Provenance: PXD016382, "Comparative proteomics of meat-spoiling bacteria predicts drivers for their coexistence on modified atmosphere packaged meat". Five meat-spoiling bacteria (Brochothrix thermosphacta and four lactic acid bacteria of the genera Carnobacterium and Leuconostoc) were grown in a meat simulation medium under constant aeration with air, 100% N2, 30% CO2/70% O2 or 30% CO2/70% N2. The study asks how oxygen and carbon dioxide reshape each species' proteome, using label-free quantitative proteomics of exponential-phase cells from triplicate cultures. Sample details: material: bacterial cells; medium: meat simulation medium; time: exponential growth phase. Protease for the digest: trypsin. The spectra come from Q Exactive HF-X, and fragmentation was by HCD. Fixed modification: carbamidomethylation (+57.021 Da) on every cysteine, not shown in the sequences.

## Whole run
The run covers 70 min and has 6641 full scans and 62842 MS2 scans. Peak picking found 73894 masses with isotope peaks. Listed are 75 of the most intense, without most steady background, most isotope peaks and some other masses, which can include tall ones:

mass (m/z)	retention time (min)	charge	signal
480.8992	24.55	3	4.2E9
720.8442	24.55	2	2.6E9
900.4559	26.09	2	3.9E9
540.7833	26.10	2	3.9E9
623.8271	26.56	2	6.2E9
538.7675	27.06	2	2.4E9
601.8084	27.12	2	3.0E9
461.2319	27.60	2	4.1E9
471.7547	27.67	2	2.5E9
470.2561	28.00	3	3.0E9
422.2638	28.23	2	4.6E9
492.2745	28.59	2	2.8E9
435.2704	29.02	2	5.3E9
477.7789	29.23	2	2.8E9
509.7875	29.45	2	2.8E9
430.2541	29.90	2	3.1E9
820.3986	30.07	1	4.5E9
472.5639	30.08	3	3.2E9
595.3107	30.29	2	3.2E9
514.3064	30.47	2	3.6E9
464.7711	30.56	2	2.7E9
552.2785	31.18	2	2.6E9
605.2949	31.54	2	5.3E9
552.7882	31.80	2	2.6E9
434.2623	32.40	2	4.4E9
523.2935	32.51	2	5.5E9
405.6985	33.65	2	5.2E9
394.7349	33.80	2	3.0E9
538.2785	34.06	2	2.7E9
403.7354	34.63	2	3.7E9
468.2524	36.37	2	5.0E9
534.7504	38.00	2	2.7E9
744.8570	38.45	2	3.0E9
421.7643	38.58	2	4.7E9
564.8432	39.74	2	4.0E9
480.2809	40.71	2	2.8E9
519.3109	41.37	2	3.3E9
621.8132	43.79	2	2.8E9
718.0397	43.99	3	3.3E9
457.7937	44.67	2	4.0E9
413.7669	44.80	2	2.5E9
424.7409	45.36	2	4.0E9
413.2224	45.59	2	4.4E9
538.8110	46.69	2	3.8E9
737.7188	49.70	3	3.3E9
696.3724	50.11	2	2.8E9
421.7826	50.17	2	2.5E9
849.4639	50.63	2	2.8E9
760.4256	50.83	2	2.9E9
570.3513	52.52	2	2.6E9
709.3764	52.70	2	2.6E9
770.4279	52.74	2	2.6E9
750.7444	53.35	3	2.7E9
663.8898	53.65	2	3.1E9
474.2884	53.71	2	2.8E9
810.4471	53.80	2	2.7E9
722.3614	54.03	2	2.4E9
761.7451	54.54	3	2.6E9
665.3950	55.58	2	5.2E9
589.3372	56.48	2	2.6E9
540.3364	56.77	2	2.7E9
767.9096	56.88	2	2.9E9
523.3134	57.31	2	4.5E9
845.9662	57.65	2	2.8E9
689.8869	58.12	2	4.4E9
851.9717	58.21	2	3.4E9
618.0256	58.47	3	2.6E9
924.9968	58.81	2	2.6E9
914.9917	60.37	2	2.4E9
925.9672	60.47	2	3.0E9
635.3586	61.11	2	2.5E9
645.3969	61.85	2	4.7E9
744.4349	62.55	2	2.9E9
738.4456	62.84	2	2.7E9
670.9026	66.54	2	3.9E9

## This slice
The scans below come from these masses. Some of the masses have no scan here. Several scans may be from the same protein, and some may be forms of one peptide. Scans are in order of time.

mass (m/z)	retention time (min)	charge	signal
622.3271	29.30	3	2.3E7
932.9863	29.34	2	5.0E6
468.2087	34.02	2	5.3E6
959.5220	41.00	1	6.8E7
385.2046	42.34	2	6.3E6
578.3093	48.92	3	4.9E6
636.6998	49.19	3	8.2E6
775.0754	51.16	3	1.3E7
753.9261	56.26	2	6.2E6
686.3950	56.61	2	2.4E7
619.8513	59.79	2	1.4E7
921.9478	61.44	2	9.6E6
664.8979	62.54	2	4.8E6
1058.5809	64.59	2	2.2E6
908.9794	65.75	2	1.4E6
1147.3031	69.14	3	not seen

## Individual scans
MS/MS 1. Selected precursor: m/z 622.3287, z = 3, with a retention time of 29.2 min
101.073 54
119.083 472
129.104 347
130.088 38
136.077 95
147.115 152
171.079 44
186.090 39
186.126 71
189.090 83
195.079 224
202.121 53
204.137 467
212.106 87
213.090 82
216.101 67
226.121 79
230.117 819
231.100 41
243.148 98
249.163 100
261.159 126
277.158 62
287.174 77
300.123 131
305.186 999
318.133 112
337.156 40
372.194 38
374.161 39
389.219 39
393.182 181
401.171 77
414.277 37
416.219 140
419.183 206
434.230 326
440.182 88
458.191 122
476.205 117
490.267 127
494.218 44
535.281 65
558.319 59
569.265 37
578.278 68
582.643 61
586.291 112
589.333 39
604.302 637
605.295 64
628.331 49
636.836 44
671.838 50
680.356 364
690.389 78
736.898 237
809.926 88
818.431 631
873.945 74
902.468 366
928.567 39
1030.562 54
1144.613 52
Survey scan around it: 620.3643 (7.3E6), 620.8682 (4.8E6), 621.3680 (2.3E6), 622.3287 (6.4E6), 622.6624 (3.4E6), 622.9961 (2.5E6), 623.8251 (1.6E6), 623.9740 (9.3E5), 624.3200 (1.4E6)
Ion assignments: 101.07 -> Q immonium | 129.10 -> y1-H2O+ | 130.09 -> y1-NH3+ | 136.08 -> Y immonium | 147.12 -> y1+ | 202.12 -> a2+ | 212.11 -> b2-H2O+ | 213.09 -> b2-NH3+ | 230.12 -> b2+ | 243.15 -> y2-H2O+ | 261.16 -> y2+ | 372.19 -> y3-NH3+ | 389.22 -> y3+ | 393.18 -> b3+ | 490.27 -> y4+ | 589.33 -> y5+ | 628.33 -> y11-NH3++ | 636.84 -> y11++ | 671.84 -> y12-NH3++ | 680.36 -> y12++ | 690.39 -> y6+ | 736.90 -> y13++ | 818.43 -> y14++ | 873.95 -> y15-NH3++ | 902.47 -> y8+ | 1030.56 -> y9+ | 1144.61 -> y10+
Putative peptide: TQYLSQNKPDTVTQNK (prob. 0.99)
From: DNA-directed DNA polymerase (dnaX, A0AAW9KB33)

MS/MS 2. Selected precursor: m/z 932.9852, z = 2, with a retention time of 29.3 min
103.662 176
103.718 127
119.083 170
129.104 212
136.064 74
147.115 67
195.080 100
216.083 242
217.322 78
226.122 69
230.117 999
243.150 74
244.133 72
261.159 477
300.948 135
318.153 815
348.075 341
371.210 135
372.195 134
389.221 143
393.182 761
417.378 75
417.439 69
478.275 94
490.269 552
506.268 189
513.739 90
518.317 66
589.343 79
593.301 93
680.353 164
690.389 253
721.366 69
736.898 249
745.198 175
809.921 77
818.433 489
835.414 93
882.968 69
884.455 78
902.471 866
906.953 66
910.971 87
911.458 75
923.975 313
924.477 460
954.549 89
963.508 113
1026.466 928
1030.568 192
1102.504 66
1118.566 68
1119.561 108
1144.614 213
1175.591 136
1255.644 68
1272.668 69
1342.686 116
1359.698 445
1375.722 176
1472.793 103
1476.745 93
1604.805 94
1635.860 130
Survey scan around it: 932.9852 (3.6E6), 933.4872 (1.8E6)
Same neutral mass as scan 1, at another charge and at about the same time. The peaks in common include that scan's y5+, y6+, y8+, y9+, y10+, y12++, y13++ and y14++.
Ion assignments: 129.10 -> y1-H2O+ | 147.12 -> y1+ | 230.12 -> b2+ | 243.15 -> y2-H2O+ | 244.13 -> y2-NH3+ | 261.16 -> y2+ | 371.21 -> y3-H2O+ | 372.20 -> y3-NH3+ | 389.22 -> y3+ | 393.18 -> b3+ | 478.28 -> a4+ | 490.27 -> y4+ | 506.27 -> b4+ | 589.34 -> y5+ | 593.30 -> b5+ | 680.35 -> y12++ | 690.39 -> y6+ | 721.37 -> b6+ | 736.90 -> y13++ | 809.92 -> y14-NH3++ | 818.43 -> y14++ | 835.41 -> b7+ | 884.46 -> y8-H2O+ | 902.47 -> y8+ | 923.98 -> p-H2O++ | 924.48 -> p-NH3++ | 963.51 -> b8+ | 1030.57 -> y9+ | 1144.61 -> y10+ | 1175.59 -> b10+ | 1255.64 -> y11-NH3+ | 1272.67 -> y11+ | 1342.69 -> y12-NH3+ | 1359.70 -> y12+ | 1472.79 -> y13+ | 1476.75 -> b13+ | 1604.81 -> b14+ | 1635.86 -> y14+
Putative peptide: TQYLSQNKPDTVTQNK (prob. 0.99)
From: DNA-directed DNA polymerase (dnaX, A0AAW9KB33)

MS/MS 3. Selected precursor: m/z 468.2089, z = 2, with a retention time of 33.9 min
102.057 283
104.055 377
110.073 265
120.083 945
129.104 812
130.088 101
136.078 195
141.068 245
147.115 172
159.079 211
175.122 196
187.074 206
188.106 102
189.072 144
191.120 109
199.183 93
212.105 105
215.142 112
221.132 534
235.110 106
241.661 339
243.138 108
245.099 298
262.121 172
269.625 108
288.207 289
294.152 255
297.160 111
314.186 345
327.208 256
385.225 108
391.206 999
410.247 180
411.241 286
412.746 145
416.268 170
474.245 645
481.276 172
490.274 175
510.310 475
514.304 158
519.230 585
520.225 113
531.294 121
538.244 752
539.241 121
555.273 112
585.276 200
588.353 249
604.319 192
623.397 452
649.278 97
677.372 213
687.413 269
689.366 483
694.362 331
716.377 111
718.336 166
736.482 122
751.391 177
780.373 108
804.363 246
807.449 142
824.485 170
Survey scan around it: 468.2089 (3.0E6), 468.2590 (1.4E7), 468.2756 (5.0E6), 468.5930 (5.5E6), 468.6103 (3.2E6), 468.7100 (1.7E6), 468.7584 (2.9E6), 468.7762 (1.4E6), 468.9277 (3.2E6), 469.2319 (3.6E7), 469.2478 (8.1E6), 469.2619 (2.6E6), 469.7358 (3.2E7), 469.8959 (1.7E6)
Ion assignments: 104.06 -> M immonium | 130.09 -> y1-NH3+ | 147.12 -> y1+ | 189.07 -> b2+ | 519.23 -> y4+ | 804.36 -> y7+
Putative peptide: MGLDPCDK (prob. 0.90)
From: ATP-binding cassette domain-containing protein (RAK27_04960, A0AAW9K423)

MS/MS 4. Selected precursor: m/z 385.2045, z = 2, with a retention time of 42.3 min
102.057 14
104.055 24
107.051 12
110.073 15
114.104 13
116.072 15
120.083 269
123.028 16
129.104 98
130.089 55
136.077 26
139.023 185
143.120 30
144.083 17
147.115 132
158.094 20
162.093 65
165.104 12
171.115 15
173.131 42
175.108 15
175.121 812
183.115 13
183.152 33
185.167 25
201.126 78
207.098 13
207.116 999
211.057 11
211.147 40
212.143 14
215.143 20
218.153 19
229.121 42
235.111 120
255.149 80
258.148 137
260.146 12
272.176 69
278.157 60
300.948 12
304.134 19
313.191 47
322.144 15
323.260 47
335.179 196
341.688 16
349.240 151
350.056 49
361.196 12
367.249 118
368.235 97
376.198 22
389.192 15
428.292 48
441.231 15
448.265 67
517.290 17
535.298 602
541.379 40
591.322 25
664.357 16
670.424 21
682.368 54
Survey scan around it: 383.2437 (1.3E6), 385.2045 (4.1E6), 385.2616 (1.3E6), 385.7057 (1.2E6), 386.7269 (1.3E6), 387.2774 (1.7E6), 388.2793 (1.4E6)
Ion assignments: 104.06 -> M immonium | 120.08 -> F immonium | 129.10 -> y1-H2O+ | 130.09 -> y1-NH3+ | 143.12 -> int LG-CO | 147.12 -> y1+ | 171.12 -> int LG | 173.13 -> int SL-CO | 183.12 -> int SL-H2O | 201.13 -> int SL | 207.12 -> a2+ | 235.11 -> b2+ | 258.15 -> int SLG | 260.15 -> y2-H2O+ | 278.16 -> y2+ | 304.13 -> b3-H2O+ | 322.14 -> b3+ | 335.18 -> y3+ | 341.69 -> y6++ | 376.20 -> p-H2O++ | 389.19 -> int SLGM | 448.27 -> y4+ | 517.29 -> y5-H2O+ | 535.30 -> y5+ | 664.36 -> y6-H2O+ | 682.37 -> y6+
Putative peptide: SFSLGMK (prob. 0.99)
From: ATP-binding cassette domain-containing protein (RAK27_04960, A0AAW9K423)

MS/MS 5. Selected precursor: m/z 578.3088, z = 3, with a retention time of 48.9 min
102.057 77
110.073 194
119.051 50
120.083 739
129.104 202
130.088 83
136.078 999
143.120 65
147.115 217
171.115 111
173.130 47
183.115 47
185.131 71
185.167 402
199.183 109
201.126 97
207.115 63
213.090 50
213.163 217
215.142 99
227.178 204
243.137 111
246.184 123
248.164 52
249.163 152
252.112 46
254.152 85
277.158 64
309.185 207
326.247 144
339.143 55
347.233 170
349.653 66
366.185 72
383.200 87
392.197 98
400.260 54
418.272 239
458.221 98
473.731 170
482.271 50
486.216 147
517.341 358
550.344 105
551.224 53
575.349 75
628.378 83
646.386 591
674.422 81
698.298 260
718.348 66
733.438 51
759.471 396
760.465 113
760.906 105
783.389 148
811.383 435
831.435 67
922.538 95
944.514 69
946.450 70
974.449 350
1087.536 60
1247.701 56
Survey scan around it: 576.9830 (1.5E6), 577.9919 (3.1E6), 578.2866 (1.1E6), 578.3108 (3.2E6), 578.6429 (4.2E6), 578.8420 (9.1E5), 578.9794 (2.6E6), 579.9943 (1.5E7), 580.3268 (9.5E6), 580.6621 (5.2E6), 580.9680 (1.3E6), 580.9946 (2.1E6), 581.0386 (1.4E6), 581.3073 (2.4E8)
Ion assignments: 102.06 -> E immonium | 110.07 -> H immonium | 120.08 -> F immonium | 129.10 -> y1-H2O+ | 130.09 -> y1-NH3+ | 136.08 -> Y immonium | 143.12 -> int VA-CO | 147.12 -> y1+ | 171.12 -> int VA | 201.13 -> y4-NH3++ | 207.12 -> a2+ | 213.09 -> int PD | 215.14 -> int LE-CO | 243.14 -> int LE | 246.18 -> y2+ | 249.16 -> int IY-CO | 252.11 -> int NH | 277.16 -> int IY | 339.14 -> int SNH | 347.23 -> y3+ | 349.65 -> b6++ | 400.26 -> y4-H2O+ | 418.27 -> y4+ | 458.22 -> a4+ | 486.22 -> b4+ | 517.34 -> y5+ | 628.38 -> y6-H2O+ | 646.39 -> y6+ | 698.30 -> b6+ | 759.47 -> y7+ | 783.39 -> a7+ | 811.38 -> b7+ | 922.54 -> y8+ | 946.45 -> a8+ | 974.45 -> b8+ | 1087.54 -> b9+ | 1247.70 -> y11+
Putative peptide: FSNHPDIYLEVATVK (prob. 0.99)
From: DNA-directed DNA polymerase (dnaX, A0AAW9KB33)

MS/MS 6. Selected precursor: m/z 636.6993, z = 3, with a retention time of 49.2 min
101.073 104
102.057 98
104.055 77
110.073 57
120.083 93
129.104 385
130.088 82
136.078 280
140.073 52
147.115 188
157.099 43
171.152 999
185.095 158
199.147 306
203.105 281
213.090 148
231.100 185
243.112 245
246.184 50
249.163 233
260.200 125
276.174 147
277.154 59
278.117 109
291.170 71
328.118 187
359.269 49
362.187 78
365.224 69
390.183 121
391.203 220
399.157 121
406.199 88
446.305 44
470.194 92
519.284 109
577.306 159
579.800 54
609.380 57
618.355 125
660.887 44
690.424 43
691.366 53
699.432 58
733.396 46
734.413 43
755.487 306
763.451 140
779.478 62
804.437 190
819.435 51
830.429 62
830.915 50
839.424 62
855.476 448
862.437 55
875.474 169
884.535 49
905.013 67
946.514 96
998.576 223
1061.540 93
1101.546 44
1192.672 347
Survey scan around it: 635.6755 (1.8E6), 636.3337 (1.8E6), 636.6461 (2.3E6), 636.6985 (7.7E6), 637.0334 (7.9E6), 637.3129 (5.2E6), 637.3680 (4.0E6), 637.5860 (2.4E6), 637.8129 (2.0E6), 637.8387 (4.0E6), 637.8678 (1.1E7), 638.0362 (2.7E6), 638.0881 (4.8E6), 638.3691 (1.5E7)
Ion assignments: 101.07 -> Q immonium | 120.08 -> F immonium | 129.10 -> y1-H2O+ | 130.09 -> y1-NH3+ | 136.08 -> Y immonium | 147.12 -> y1+ | 171.15 -> a2+ | 199.15 -> b2+ | 243.11 -> int GGQ | 260.20 -> y2+ | 359.27 -> y3+ | 390.18 -> int GGQF | 446.31 -> y4+ | 660.89 -> y12++ | 779.48 -> y7+ | 855.48 -> y16++ | 905.01 -> y17++ | 1192.67 -> y11+
Putative peptide: VVGGQFKPNTTGIYSVLK (prob. 0.99)
From: DNA-directed DNA polymerase (dnaX, A0AAW9KB33)

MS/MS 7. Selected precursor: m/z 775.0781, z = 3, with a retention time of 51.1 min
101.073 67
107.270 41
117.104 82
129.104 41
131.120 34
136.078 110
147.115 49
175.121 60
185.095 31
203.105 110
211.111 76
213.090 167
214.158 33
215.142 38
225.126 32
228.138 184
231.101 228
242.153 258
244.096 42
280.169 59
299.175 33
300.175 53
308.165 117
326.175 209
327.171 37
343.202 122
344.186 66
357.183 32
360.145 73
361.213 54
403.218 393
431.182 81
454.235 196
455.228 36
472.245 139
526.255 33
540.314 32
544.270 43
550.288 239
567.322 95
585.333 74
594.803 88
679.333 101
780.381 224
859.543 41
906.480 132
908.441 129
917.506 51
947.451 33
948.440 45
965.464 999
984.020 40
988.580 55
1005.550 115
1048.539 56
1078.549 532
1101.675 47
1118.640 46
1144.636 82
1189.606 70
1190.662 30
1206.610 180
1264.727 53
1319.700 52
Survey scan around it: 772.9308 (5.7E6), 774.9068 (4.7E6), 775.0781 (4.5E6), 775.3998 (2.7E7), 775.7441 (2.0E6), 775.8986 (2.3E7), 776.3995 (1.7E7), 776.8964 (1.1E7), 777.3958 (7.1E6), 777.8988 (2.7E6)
Ion assignments: 101.07 -> Q immonium | 129.10 -> y1-H2O+ | 136.08 -> Y immonium | 147.12 -> y1+ | 211.11 -> b2-NH3+ | 228.14 -> b2+ | 357.18 -> b3+ | 859.54 -> y8+ | 984.02 -> y19++ | 988.58 -> y9+ | 1048.54 -> y20++ | 1101.68 -> y10+ | 1264.73 -> y11+
Putative peptide: VQESSGNANTAYLESELAALKK (prob. 0.60); anything else (prob. 0.40)
From: DNA-directed DNA polymerase (dnaX, A0AAW9KB33), if the peptide is right
Further peaks fit a co-eluting peptide: ETLQLGQTEFPMR [z=2] - 175.12 -> y1+ | 231.10 -> b2+ | 344.19 -> b3+ | 403.22 -> y3+ | 472.25 -> b4+ | 550.29 -> y4+ | 585.33 -> b5+ | 679.33 -> y5+ | 780.38 -> y6+ | 908.44 -> y7+ | 965.46 -> y8+ | 1078.55 -> y9+ | 1206.61 -> y10+ | 1319.70 -> y11+

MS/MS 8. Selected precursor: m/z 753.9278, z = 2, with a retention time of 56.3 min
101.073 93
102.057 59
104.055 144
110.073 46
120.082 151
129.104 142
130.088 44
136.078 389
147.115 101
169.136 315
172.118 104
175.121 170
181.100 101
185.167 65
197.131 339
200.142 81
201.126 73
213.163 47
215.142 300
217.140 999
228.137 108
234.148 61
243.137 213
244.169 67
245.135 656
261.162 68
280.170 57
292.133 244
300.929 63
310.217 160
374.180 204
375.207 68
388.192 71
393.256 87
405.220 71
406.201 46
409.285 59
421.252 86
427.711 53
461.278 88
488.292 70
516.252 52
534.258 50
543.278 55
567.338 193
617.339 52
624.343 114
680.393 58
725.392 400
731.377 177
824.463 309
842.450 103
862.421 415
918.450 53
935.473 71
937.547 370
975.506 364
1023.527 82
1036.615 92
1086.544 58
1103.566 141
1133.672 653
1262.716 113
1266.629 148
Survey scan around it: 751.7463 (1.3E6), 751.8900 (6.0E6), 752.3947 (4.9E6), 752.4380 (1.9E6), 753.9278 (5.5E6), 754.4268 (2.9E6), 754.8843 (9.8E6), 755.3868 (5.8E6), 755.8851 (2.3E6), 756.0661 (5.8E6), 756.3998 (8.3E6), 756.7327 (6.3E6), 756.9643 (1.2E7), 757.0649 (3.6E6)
Ion assignments: 102.06 -> E immonium | 104.06 -> M immonium | 129.10 -> y1-H2O+ | 130.09 -> y1-NH3+ | 136.08 -> Y immonium | 147.12 -> y1+ | 169.14 -> int PV-CO | 185.17 -> int VL-CO | 197.13 -> int PV | 200.14 -> int NL-CO | 201.13 -> int VT | 213.16 -> int VL | 217.14 -> a2+ | 228.14 -> int NL | 234.15 -> y2+ | 245.14 -> b2+ | 310.22 -> int PVL | 374.18 -> b3+ | 409.29 -> int PVLV | 461.28 -> y4+ | 567.34 -> y10++ | 624.34 -> y5+ | 725.39 -> y6+ | 824.46 -> y7+ | 937.55 -> y8+ | 1036.62 -> y9+ | 1133.67 -> y10+ | 1262.72 -> y11+
Putative peptide: MLEPVLVTYNLSK (prob. 0.99)
From: ATP-binding cassette domain-containing protein (RAK27_04960, A0AAW9K423)
Further peaks fit a co-eluting peptide: EIYQLMNELAER [z=2] - 175.12 -> y1+ | 243.14 -> b2+ | 406.20 -> b3+ | 488.29 -> y4+ | 731.38 -> y6+ | 862.42 -> y7+ | 975.51 -> y8+ | 1103.57 -> y9+ | 1266.63 -> y10+

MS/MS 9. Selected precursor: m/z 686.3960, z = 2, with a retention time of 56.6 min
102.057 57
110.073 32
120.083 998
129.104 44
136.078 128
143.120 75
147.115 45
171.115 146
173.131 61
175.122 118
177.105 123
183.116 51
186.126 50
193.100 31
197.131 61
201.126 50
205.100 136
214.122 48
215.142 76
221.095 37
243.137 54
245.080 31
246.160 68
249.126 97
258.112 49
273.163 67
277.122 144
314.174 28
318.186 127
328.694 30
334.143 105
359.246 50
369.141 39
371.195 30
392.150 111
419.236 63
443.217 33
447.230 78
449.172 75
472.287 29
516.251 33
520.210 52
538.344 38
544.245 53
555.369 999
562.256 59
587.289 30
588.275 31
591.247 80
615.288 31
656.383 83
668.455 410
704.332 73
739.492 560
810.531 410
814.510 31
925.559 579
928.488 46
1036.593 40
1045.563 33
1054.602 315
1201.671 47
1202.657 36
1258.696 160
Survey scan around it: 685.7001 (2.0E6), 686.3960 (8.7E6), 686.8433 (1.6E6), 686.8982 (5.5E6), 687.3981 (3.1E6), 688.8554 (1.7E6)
Ion assignments: 102.06 -> E immonium | 120.08 -> F immonium | 143.12 -> a2+ | 171.12 -> b2+ | 175.12 -> y1+ | 177.11 -> int GF-CO | 197.13 -> int PV | 205.10 -> int GF | 245.08 -> int ED | 246.16 -> y2+ | 249.13 -> int FE-CO | 258.11 -> int DAA | 277.12 -> int FE | 318.19 -> b3+ | 334.14 -> int GFE | 359.25 -> y3+ | 371.20 -> int DAAL | 392.15 -> int FED | 419.24 -> a4+ | 447.23 -> b4+ | 449.17 -> int GFED | 538.34 -> y5-NH3+ | 544.25 -> b5-H2O+ | 555.37 -> y5+ | 562.26 -> b5+ | 615.29 -> b6-H2O+ | 668.46 -> y6+ | 704.33 -> b7+ | 739.49 -> y7+ | 810.53 -> y8+ | 925.56 -> y9+ | 1036.59 -> y10-H2O+ | 1054.60 -> y10+ | 1201.67 -> y11+ | 1258.70 -> y12+
Putative peptide: IGFEDAALPVIAR (prob. 0.99)
From: DNA-directed DNA polymerase (dnaX, A0AAW9KB33)

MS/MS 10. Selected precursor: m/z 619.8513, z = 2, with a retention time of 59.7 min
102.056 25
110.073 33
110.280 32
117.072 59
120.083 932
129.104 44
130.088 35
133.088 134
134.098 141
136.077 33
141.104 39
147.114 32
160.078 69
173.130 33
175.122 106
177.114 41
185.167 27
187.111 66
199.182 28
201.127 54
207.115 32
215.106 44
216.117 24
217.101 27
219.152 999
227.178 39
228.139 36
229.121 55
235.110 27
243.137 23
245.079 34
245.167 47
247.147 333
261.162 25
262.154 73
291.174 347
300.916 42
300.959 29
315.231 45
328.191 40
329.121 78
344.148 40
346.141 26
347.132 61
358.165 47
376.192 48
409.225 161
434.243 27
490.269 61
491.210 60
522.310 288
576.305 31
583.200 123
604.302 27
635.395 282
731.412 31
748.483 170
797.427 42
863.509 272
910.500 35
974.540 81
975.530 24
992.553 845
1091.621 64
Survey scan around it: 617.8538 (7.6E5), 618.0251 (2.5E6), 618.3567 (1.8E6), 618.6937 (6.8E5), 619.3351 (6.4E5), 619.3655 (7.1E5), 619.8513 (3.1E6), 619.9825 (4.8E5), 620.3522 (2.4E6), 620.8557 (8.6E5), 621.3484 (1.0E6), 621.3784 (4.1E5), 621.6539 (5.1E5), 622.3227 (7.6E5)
Ion assignments: 102.06 -> E immonium | 120.08 -> F immonium | 175.12 -> y1+ | 199.18 -> int LI-CO | 201.13 -> int VE-CO | 207.12 -> int FS-CO | 217.10 -> int FS-H2O | 219.15 -> a2+ | 227.18 -> int LI | 229.12 -> int VE | 235.11 -> int FS | 245.08 -> int ED | 247.15 -> b2+ | 261.16 -> int LF | 262.15 -> y2+ | 344.15 -> int VED | 358.17 -> int EDL | 376.19 -> b3+ | 409.23 -> y3+ | 522.31 -> y4+ | 604.30 -> b5+ | 635.40 -> y5+ | 748.48 -> y6+ | 863.51 -> y7+ | 974.54 -> y8-H2O+ | 975.53 -> y8-NH3+ | 992.55 -> y8+ | 1091.62 -> y9+
Putative peptide: FVEDLILFSR (prob. 0.99)
From: DNA-directed DNA polymerase (dnaX, A0AAW9KB33)

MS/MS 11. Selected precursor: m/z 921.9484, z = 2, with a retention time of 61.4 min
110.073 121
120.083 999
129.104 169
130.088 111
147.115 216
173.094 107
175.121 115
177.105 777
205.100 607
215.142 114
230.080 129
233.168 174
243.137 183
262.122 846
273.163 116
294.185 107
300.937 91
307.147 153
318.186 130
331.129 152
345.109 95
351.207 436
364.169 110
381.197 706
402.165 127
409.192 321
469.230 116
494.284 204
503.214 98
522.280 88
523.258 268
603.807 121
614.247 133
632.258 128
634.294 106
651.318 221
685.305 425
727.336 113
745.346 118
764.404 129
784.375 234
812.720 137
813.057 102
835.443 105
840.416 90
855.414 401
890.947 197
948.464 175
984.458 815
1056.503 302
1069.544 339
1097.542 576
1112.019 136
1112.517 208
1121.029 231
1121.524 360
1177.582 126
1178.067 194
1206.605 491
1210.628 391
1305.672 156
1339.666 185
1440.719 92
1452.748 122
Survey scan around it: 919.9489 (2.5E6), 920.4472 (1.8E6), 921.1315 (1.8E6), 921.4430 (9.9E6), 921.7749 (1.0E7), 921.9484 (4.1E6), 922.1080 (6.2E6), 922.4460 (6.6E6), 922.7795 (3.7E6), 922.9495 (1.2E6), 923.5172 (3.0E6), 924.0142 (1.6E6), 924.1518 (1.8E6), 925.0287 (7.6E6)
Ion assignments: 173.09 -> b2+ | 175.12 -> y1+ | 331.13 -> int TND | 402.17 -> b4+ | 469.23 -> y3+ | 503.21 -> b5+ | 614.25 -> b6-H2O+ | 632.26 -> b6+ | 685.31 -> y5+ | 727.34 -> b7-H2O+ | 745.35 -> b7+ | 784.38 -> y6+ | 840.42 -> b8-H2O+ | 855.41 -> y7+ | 984.46 -> y8+ | 1097.54 -> y9+ | 1210.63 -> y10+ | 1339.67 -> y11+ | 1440.72 -> y12+
Putative peptide: ATNDTELIEAVSEYMR isolated at M+1 (prob. 0.99)
From: DNA-directed DNA polymerase (dnaX, A0AAW9KB33)

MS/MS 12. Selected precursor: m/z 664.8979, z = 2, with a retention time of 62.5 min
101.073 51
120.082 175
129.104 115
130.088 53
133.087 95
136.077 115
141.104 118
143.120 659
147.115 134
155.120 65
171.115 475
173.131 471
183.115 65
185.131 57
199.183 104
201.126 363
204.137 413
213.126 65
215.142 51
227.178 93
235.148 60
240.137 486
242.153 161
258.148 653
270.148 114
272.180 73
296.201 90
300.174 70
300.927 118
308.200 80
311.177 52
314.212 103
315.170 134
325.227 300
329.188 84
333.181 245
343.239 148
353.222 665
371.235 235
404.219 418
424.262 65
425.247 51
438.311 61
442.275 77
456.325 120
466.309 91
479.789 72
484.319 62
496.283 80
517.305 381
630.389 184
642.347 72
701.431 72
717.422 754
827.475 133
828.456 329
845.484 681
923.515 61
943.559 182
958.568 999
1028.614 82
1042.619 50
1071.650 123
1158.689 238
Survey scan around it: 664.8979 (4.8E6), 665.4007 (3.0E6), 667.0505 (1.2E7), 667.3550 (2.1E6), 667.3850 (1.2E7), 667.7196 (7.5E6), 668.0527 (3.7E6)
Ion assignments: 101.07 -> Q immonium | 129.10 -> y1-H2O+ | 130.09 -> y1-NH3+ | 143.12 -> a2+ | 147.12 -> y1+ | 171.12 -> b2+ | 173.13 -> int LS-CO | 183.12 -> int LS-H2O | 185.13 -> int LA | 199.18 -> int IL-CO | 201.13 -> int LS | 204.14 -> y2+ | 227.18 -> int IL | 240.14 -> b3-H2O+ | 242.15 -> int LQ | 258.15 -> b3+ | 296.20 -> int LSI-H2O | 311.18 -> int LQS-H2O | 314.21 -> int LSI | 315.17 -> y3-H2O+ | 329.19 -> int LQS | 333.18 -> y3+ | 343.24 -> a4+ | 353.22 -> b4-H2O+ | 371.24 -> b4+ | 404.22 -> y4+ | 442.28 -> int SILQ | 456.33 -> a5+ | 466.31 -> b5-H2O+ | 479.79 -> y9++ | 484.32 -> b5+ | 517.31 -> y5+ | 630.39 -> y6+ | 717.42 -> y7+ | 827.48 -> y8-H2O+ | 828.46 -> y8-NH3+ | 845.48 -> y8+ | 958.57 -> y9+ | 1071.65 -> y10+ | 1158.69 -> y11+
Putative peptide: GLSILQSILAEGK (prob. 0.90)
From: DNA-directed DNA polymerase (dnaX, A0AAW9KB33)

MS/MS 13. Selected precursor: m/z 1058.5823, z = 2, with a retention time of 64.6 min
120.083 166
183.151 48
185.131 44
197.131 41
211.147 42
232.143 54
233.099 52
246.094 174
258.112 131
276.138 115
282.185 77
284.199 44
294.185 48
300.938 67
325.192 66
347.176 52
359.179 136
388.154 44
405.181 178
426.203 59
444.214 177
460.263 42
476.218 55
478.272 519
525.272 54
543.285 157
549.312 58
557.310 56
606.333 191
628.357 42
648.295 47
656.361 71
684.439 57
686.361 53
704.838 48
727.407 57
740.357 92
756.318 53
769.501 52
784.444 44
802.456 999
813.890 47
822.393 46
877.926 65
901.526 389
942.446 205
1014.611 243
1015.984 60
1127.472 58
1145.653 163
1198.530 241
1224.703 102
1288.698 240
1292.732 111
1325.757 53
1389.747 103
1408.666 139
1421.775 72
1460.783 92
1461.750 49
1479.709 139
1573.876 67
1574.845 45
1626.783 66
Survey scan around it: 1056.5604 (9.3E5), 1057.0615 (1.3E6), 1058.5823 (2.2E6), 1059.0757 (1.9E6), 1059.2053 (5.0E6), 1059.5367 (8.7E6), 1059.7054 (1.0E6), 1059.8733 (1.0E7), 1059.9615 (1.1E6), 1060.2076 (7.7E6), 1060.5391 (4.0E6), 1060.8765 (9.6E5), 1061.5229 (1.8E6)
Ion assignments: 426.20 -> b5-H2O+ | 444.21 -> b5+ | 525.27 -> b6-H2O+ | 543.29 -> b6+ | 727.41 -> b8+ | 1224.70 -> y12-CH4SO+ | 1288.70 -> y12+ | 1389.75 -> y13+ | 1460.78 -> y14+ | 1573.88 -> y15+
Putative peptide: SGDLAVLATPALVAM[+15.9949]LEETAK (prob. 0.90)
From: Hotdog domain-containing protein (RAK27_17550, A0AAW9JYT2)

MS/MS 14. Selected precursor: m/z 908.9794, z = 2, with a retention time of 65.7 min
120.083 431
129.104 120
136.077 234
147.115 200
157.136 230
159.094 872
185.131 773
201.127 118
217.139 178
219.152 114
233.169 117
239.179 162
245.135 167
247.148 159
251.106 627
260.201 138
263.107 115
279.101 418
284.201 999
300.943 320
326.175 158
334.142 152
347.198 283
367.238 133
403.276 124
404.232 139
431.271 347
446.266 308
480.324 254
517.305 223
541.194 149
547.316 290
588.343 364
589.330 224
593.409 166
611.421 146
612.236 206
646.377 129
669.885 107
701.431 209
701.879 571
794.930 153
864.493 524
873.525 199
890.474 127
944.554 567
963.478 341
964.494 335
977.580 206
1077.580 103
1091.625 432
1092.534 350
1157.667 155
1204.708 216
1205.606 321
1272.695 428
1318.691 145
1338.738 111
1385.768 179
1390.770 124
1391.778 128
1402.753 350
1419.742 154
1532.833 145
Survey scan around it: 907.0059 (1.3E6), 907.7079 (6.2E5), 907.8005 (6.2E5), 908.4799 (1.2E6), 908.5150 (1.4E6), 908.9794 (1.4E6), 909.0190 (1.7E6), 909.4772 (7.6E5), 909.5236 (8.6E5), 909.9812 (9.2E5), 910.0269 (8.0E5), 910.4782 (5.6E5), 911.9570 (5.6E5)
Ion assignments: 120.08 -> F immonium | 129.10 -> y1-H2O+ | 136.08 -> Y immonium | 147.12 -> y1+ | 251.11 -> a2+ | 260.20 -> y2+ | 279.10 -> b2+ | 334.14 -> int FDA | 446.27 -> y4+ | 517.31 -> y5+ | 541.19 -> b4+ | 588.34 -> y6+ | 612.24 -> b5+ | 701.43 -> y7+ | 864.49 -> y8+ | 977.58 -> y9+ | 1091.63 -> y10+ | 1204.71 -> y11+ | 1390.77 -> y13+ | 1391.78 -> y13+ isotope
Putative peptide: DYFDALNIYIAAGELK isolated at M+1 (prob. 0.90)
From: Toxic anion resistance protein (RAK27_16020, A0AAW9JZT9)
Further peaks fit a co-eluting peptide: IAVLTLIEGTTDEEIAK [z=2] - 185.13 -> b2+ | 284.20 -> b3+ | 589.33 -> y5+ | 611.42 -> b6+ | 963.48 -> y9+ | 1205.61 -> y11+ | 1318.69 -> y12+ | 1419.74 -> y13+ | 1532.83 -> y14+

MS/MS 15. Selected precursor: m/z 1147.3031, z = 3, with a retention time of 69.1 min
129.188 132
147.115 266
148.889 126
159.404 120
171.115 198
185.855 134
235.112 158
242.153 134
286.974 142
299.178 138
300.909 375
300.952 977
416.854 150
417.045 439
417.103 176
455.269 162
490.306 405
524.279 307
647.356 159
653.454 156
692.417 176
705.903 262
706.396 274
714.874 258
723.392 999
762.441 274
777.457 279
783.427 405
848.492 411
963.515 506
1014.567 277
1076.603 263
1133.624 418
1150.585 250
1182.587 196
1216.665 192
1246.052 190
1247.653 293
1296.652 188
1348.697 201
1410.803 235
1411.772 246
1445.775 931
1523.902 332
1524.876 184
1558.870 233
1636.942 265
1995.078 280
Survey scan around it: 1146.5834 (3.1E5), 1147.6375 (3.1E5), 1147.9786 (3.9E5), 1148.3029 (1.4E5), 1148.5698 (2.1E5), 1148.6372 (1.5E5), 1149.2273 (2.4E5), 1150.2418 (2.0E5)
Ion assignments: 171.12 -> b2+ | 242.15 -> int GLA | 490.31 -> y4+ | 705.90 -> b13++ | 714.87 -> y14-NH3++ | 723.39 -> y14++ | 762.44 -> b14++ | 777.46 -> y7+ | 848.49 -> y8+ | 963.52 -> y9+ | 1014.57 -> b9+ | 1076.60 -> y10+ | 1133.62 -> y11+ | 1247.65 -> y12+ | 1348.70 -> y13+ | 1410.80 -> b13+ | 1411.77 -> y26++ | 1445.78 -> y14+ | 1523.90 -> b14+ | 1636.94 -> b15+
Putative peptide: LGLAYVFIHPADLIILDEPTNGLDASSITTLR isolated at M+1 (prob. 0.90)
From: ATP-binding cassette domain-containing protein (RAK27_04960, A0AAW9K423)

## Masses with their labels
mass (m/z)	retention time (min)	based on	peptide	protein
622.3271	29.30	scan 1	TQYLSQNKPDTVTQNK	dnaX
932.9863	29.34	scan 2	TQYLSQNKPDTVTQNK	dnaX
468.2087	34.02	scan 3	MGLDPCDK	ATP-binding cassette domain-containing protein (A0AAW9K423)
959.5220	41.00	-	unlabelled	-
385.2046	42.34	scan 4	SFSLGMK	ATP-binding cassette domain-containing protein (A0AAW9K423)
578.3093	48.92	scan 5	FSNHPDIYLEVATVK	dnaX
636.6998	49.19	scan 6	VVGGQFKPNTTGIYSVLK	dnaX
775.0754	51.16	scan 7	VQESSGNANTAYLESELAALKK (uncertain)	dnaX, if the peptide is right
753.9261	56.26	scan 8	MLEPVLVTYNLSK	ATP-binding cassette domain-containing protein (A0AAW9K423)
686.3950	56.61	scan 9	IGFEDAALPVIAR	dnaX
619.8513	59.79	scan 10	FVEDLILFSR	dnaX
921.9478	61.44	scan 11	ATNDTELIEAVSEYMR isolated at M+1	dnaX
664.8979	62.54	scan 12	GLSILQSILAEGK	dnaX
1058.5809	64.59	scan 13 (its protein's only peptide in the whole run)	SGDLAVLATPALVAM[+15.9949]LEETAK	Hotdog domain-containing protein (A0AAW9JYT2) (rests on one peptide)
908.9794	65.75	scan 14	DYFDALNIYIAAGELK isolated at M+1	Toxic anion resistance protein (A0AAW9JZT9)
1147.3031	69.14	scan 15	LGLAYVFIHPADLIILDEPTNGLDASSITTLR isolated at M+1	ATP-binding cassette domain-containing protein (A0AAW9K423)

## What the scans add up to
- Scans 1, 2, 5, 6, 9, 10, 11 and 12: 7 peptides of DNA-directed DNA polymerase (dnaX, A0AAW9KB33). These scans cover residues 196-208, 264-276, 281-290, 342-356, 426-443, 498-513 and 535-550 of its 628 residues. Scan 7 may belong here too.
- Scans 3, 4, 8 and 15: 4 peptides of ATP-binding cassette domain-containing protein (RAK27_04960, A0AAW9K423). These scans cover residues 1-13, 121-128, 133-139 and 142-173 of its 310 residues.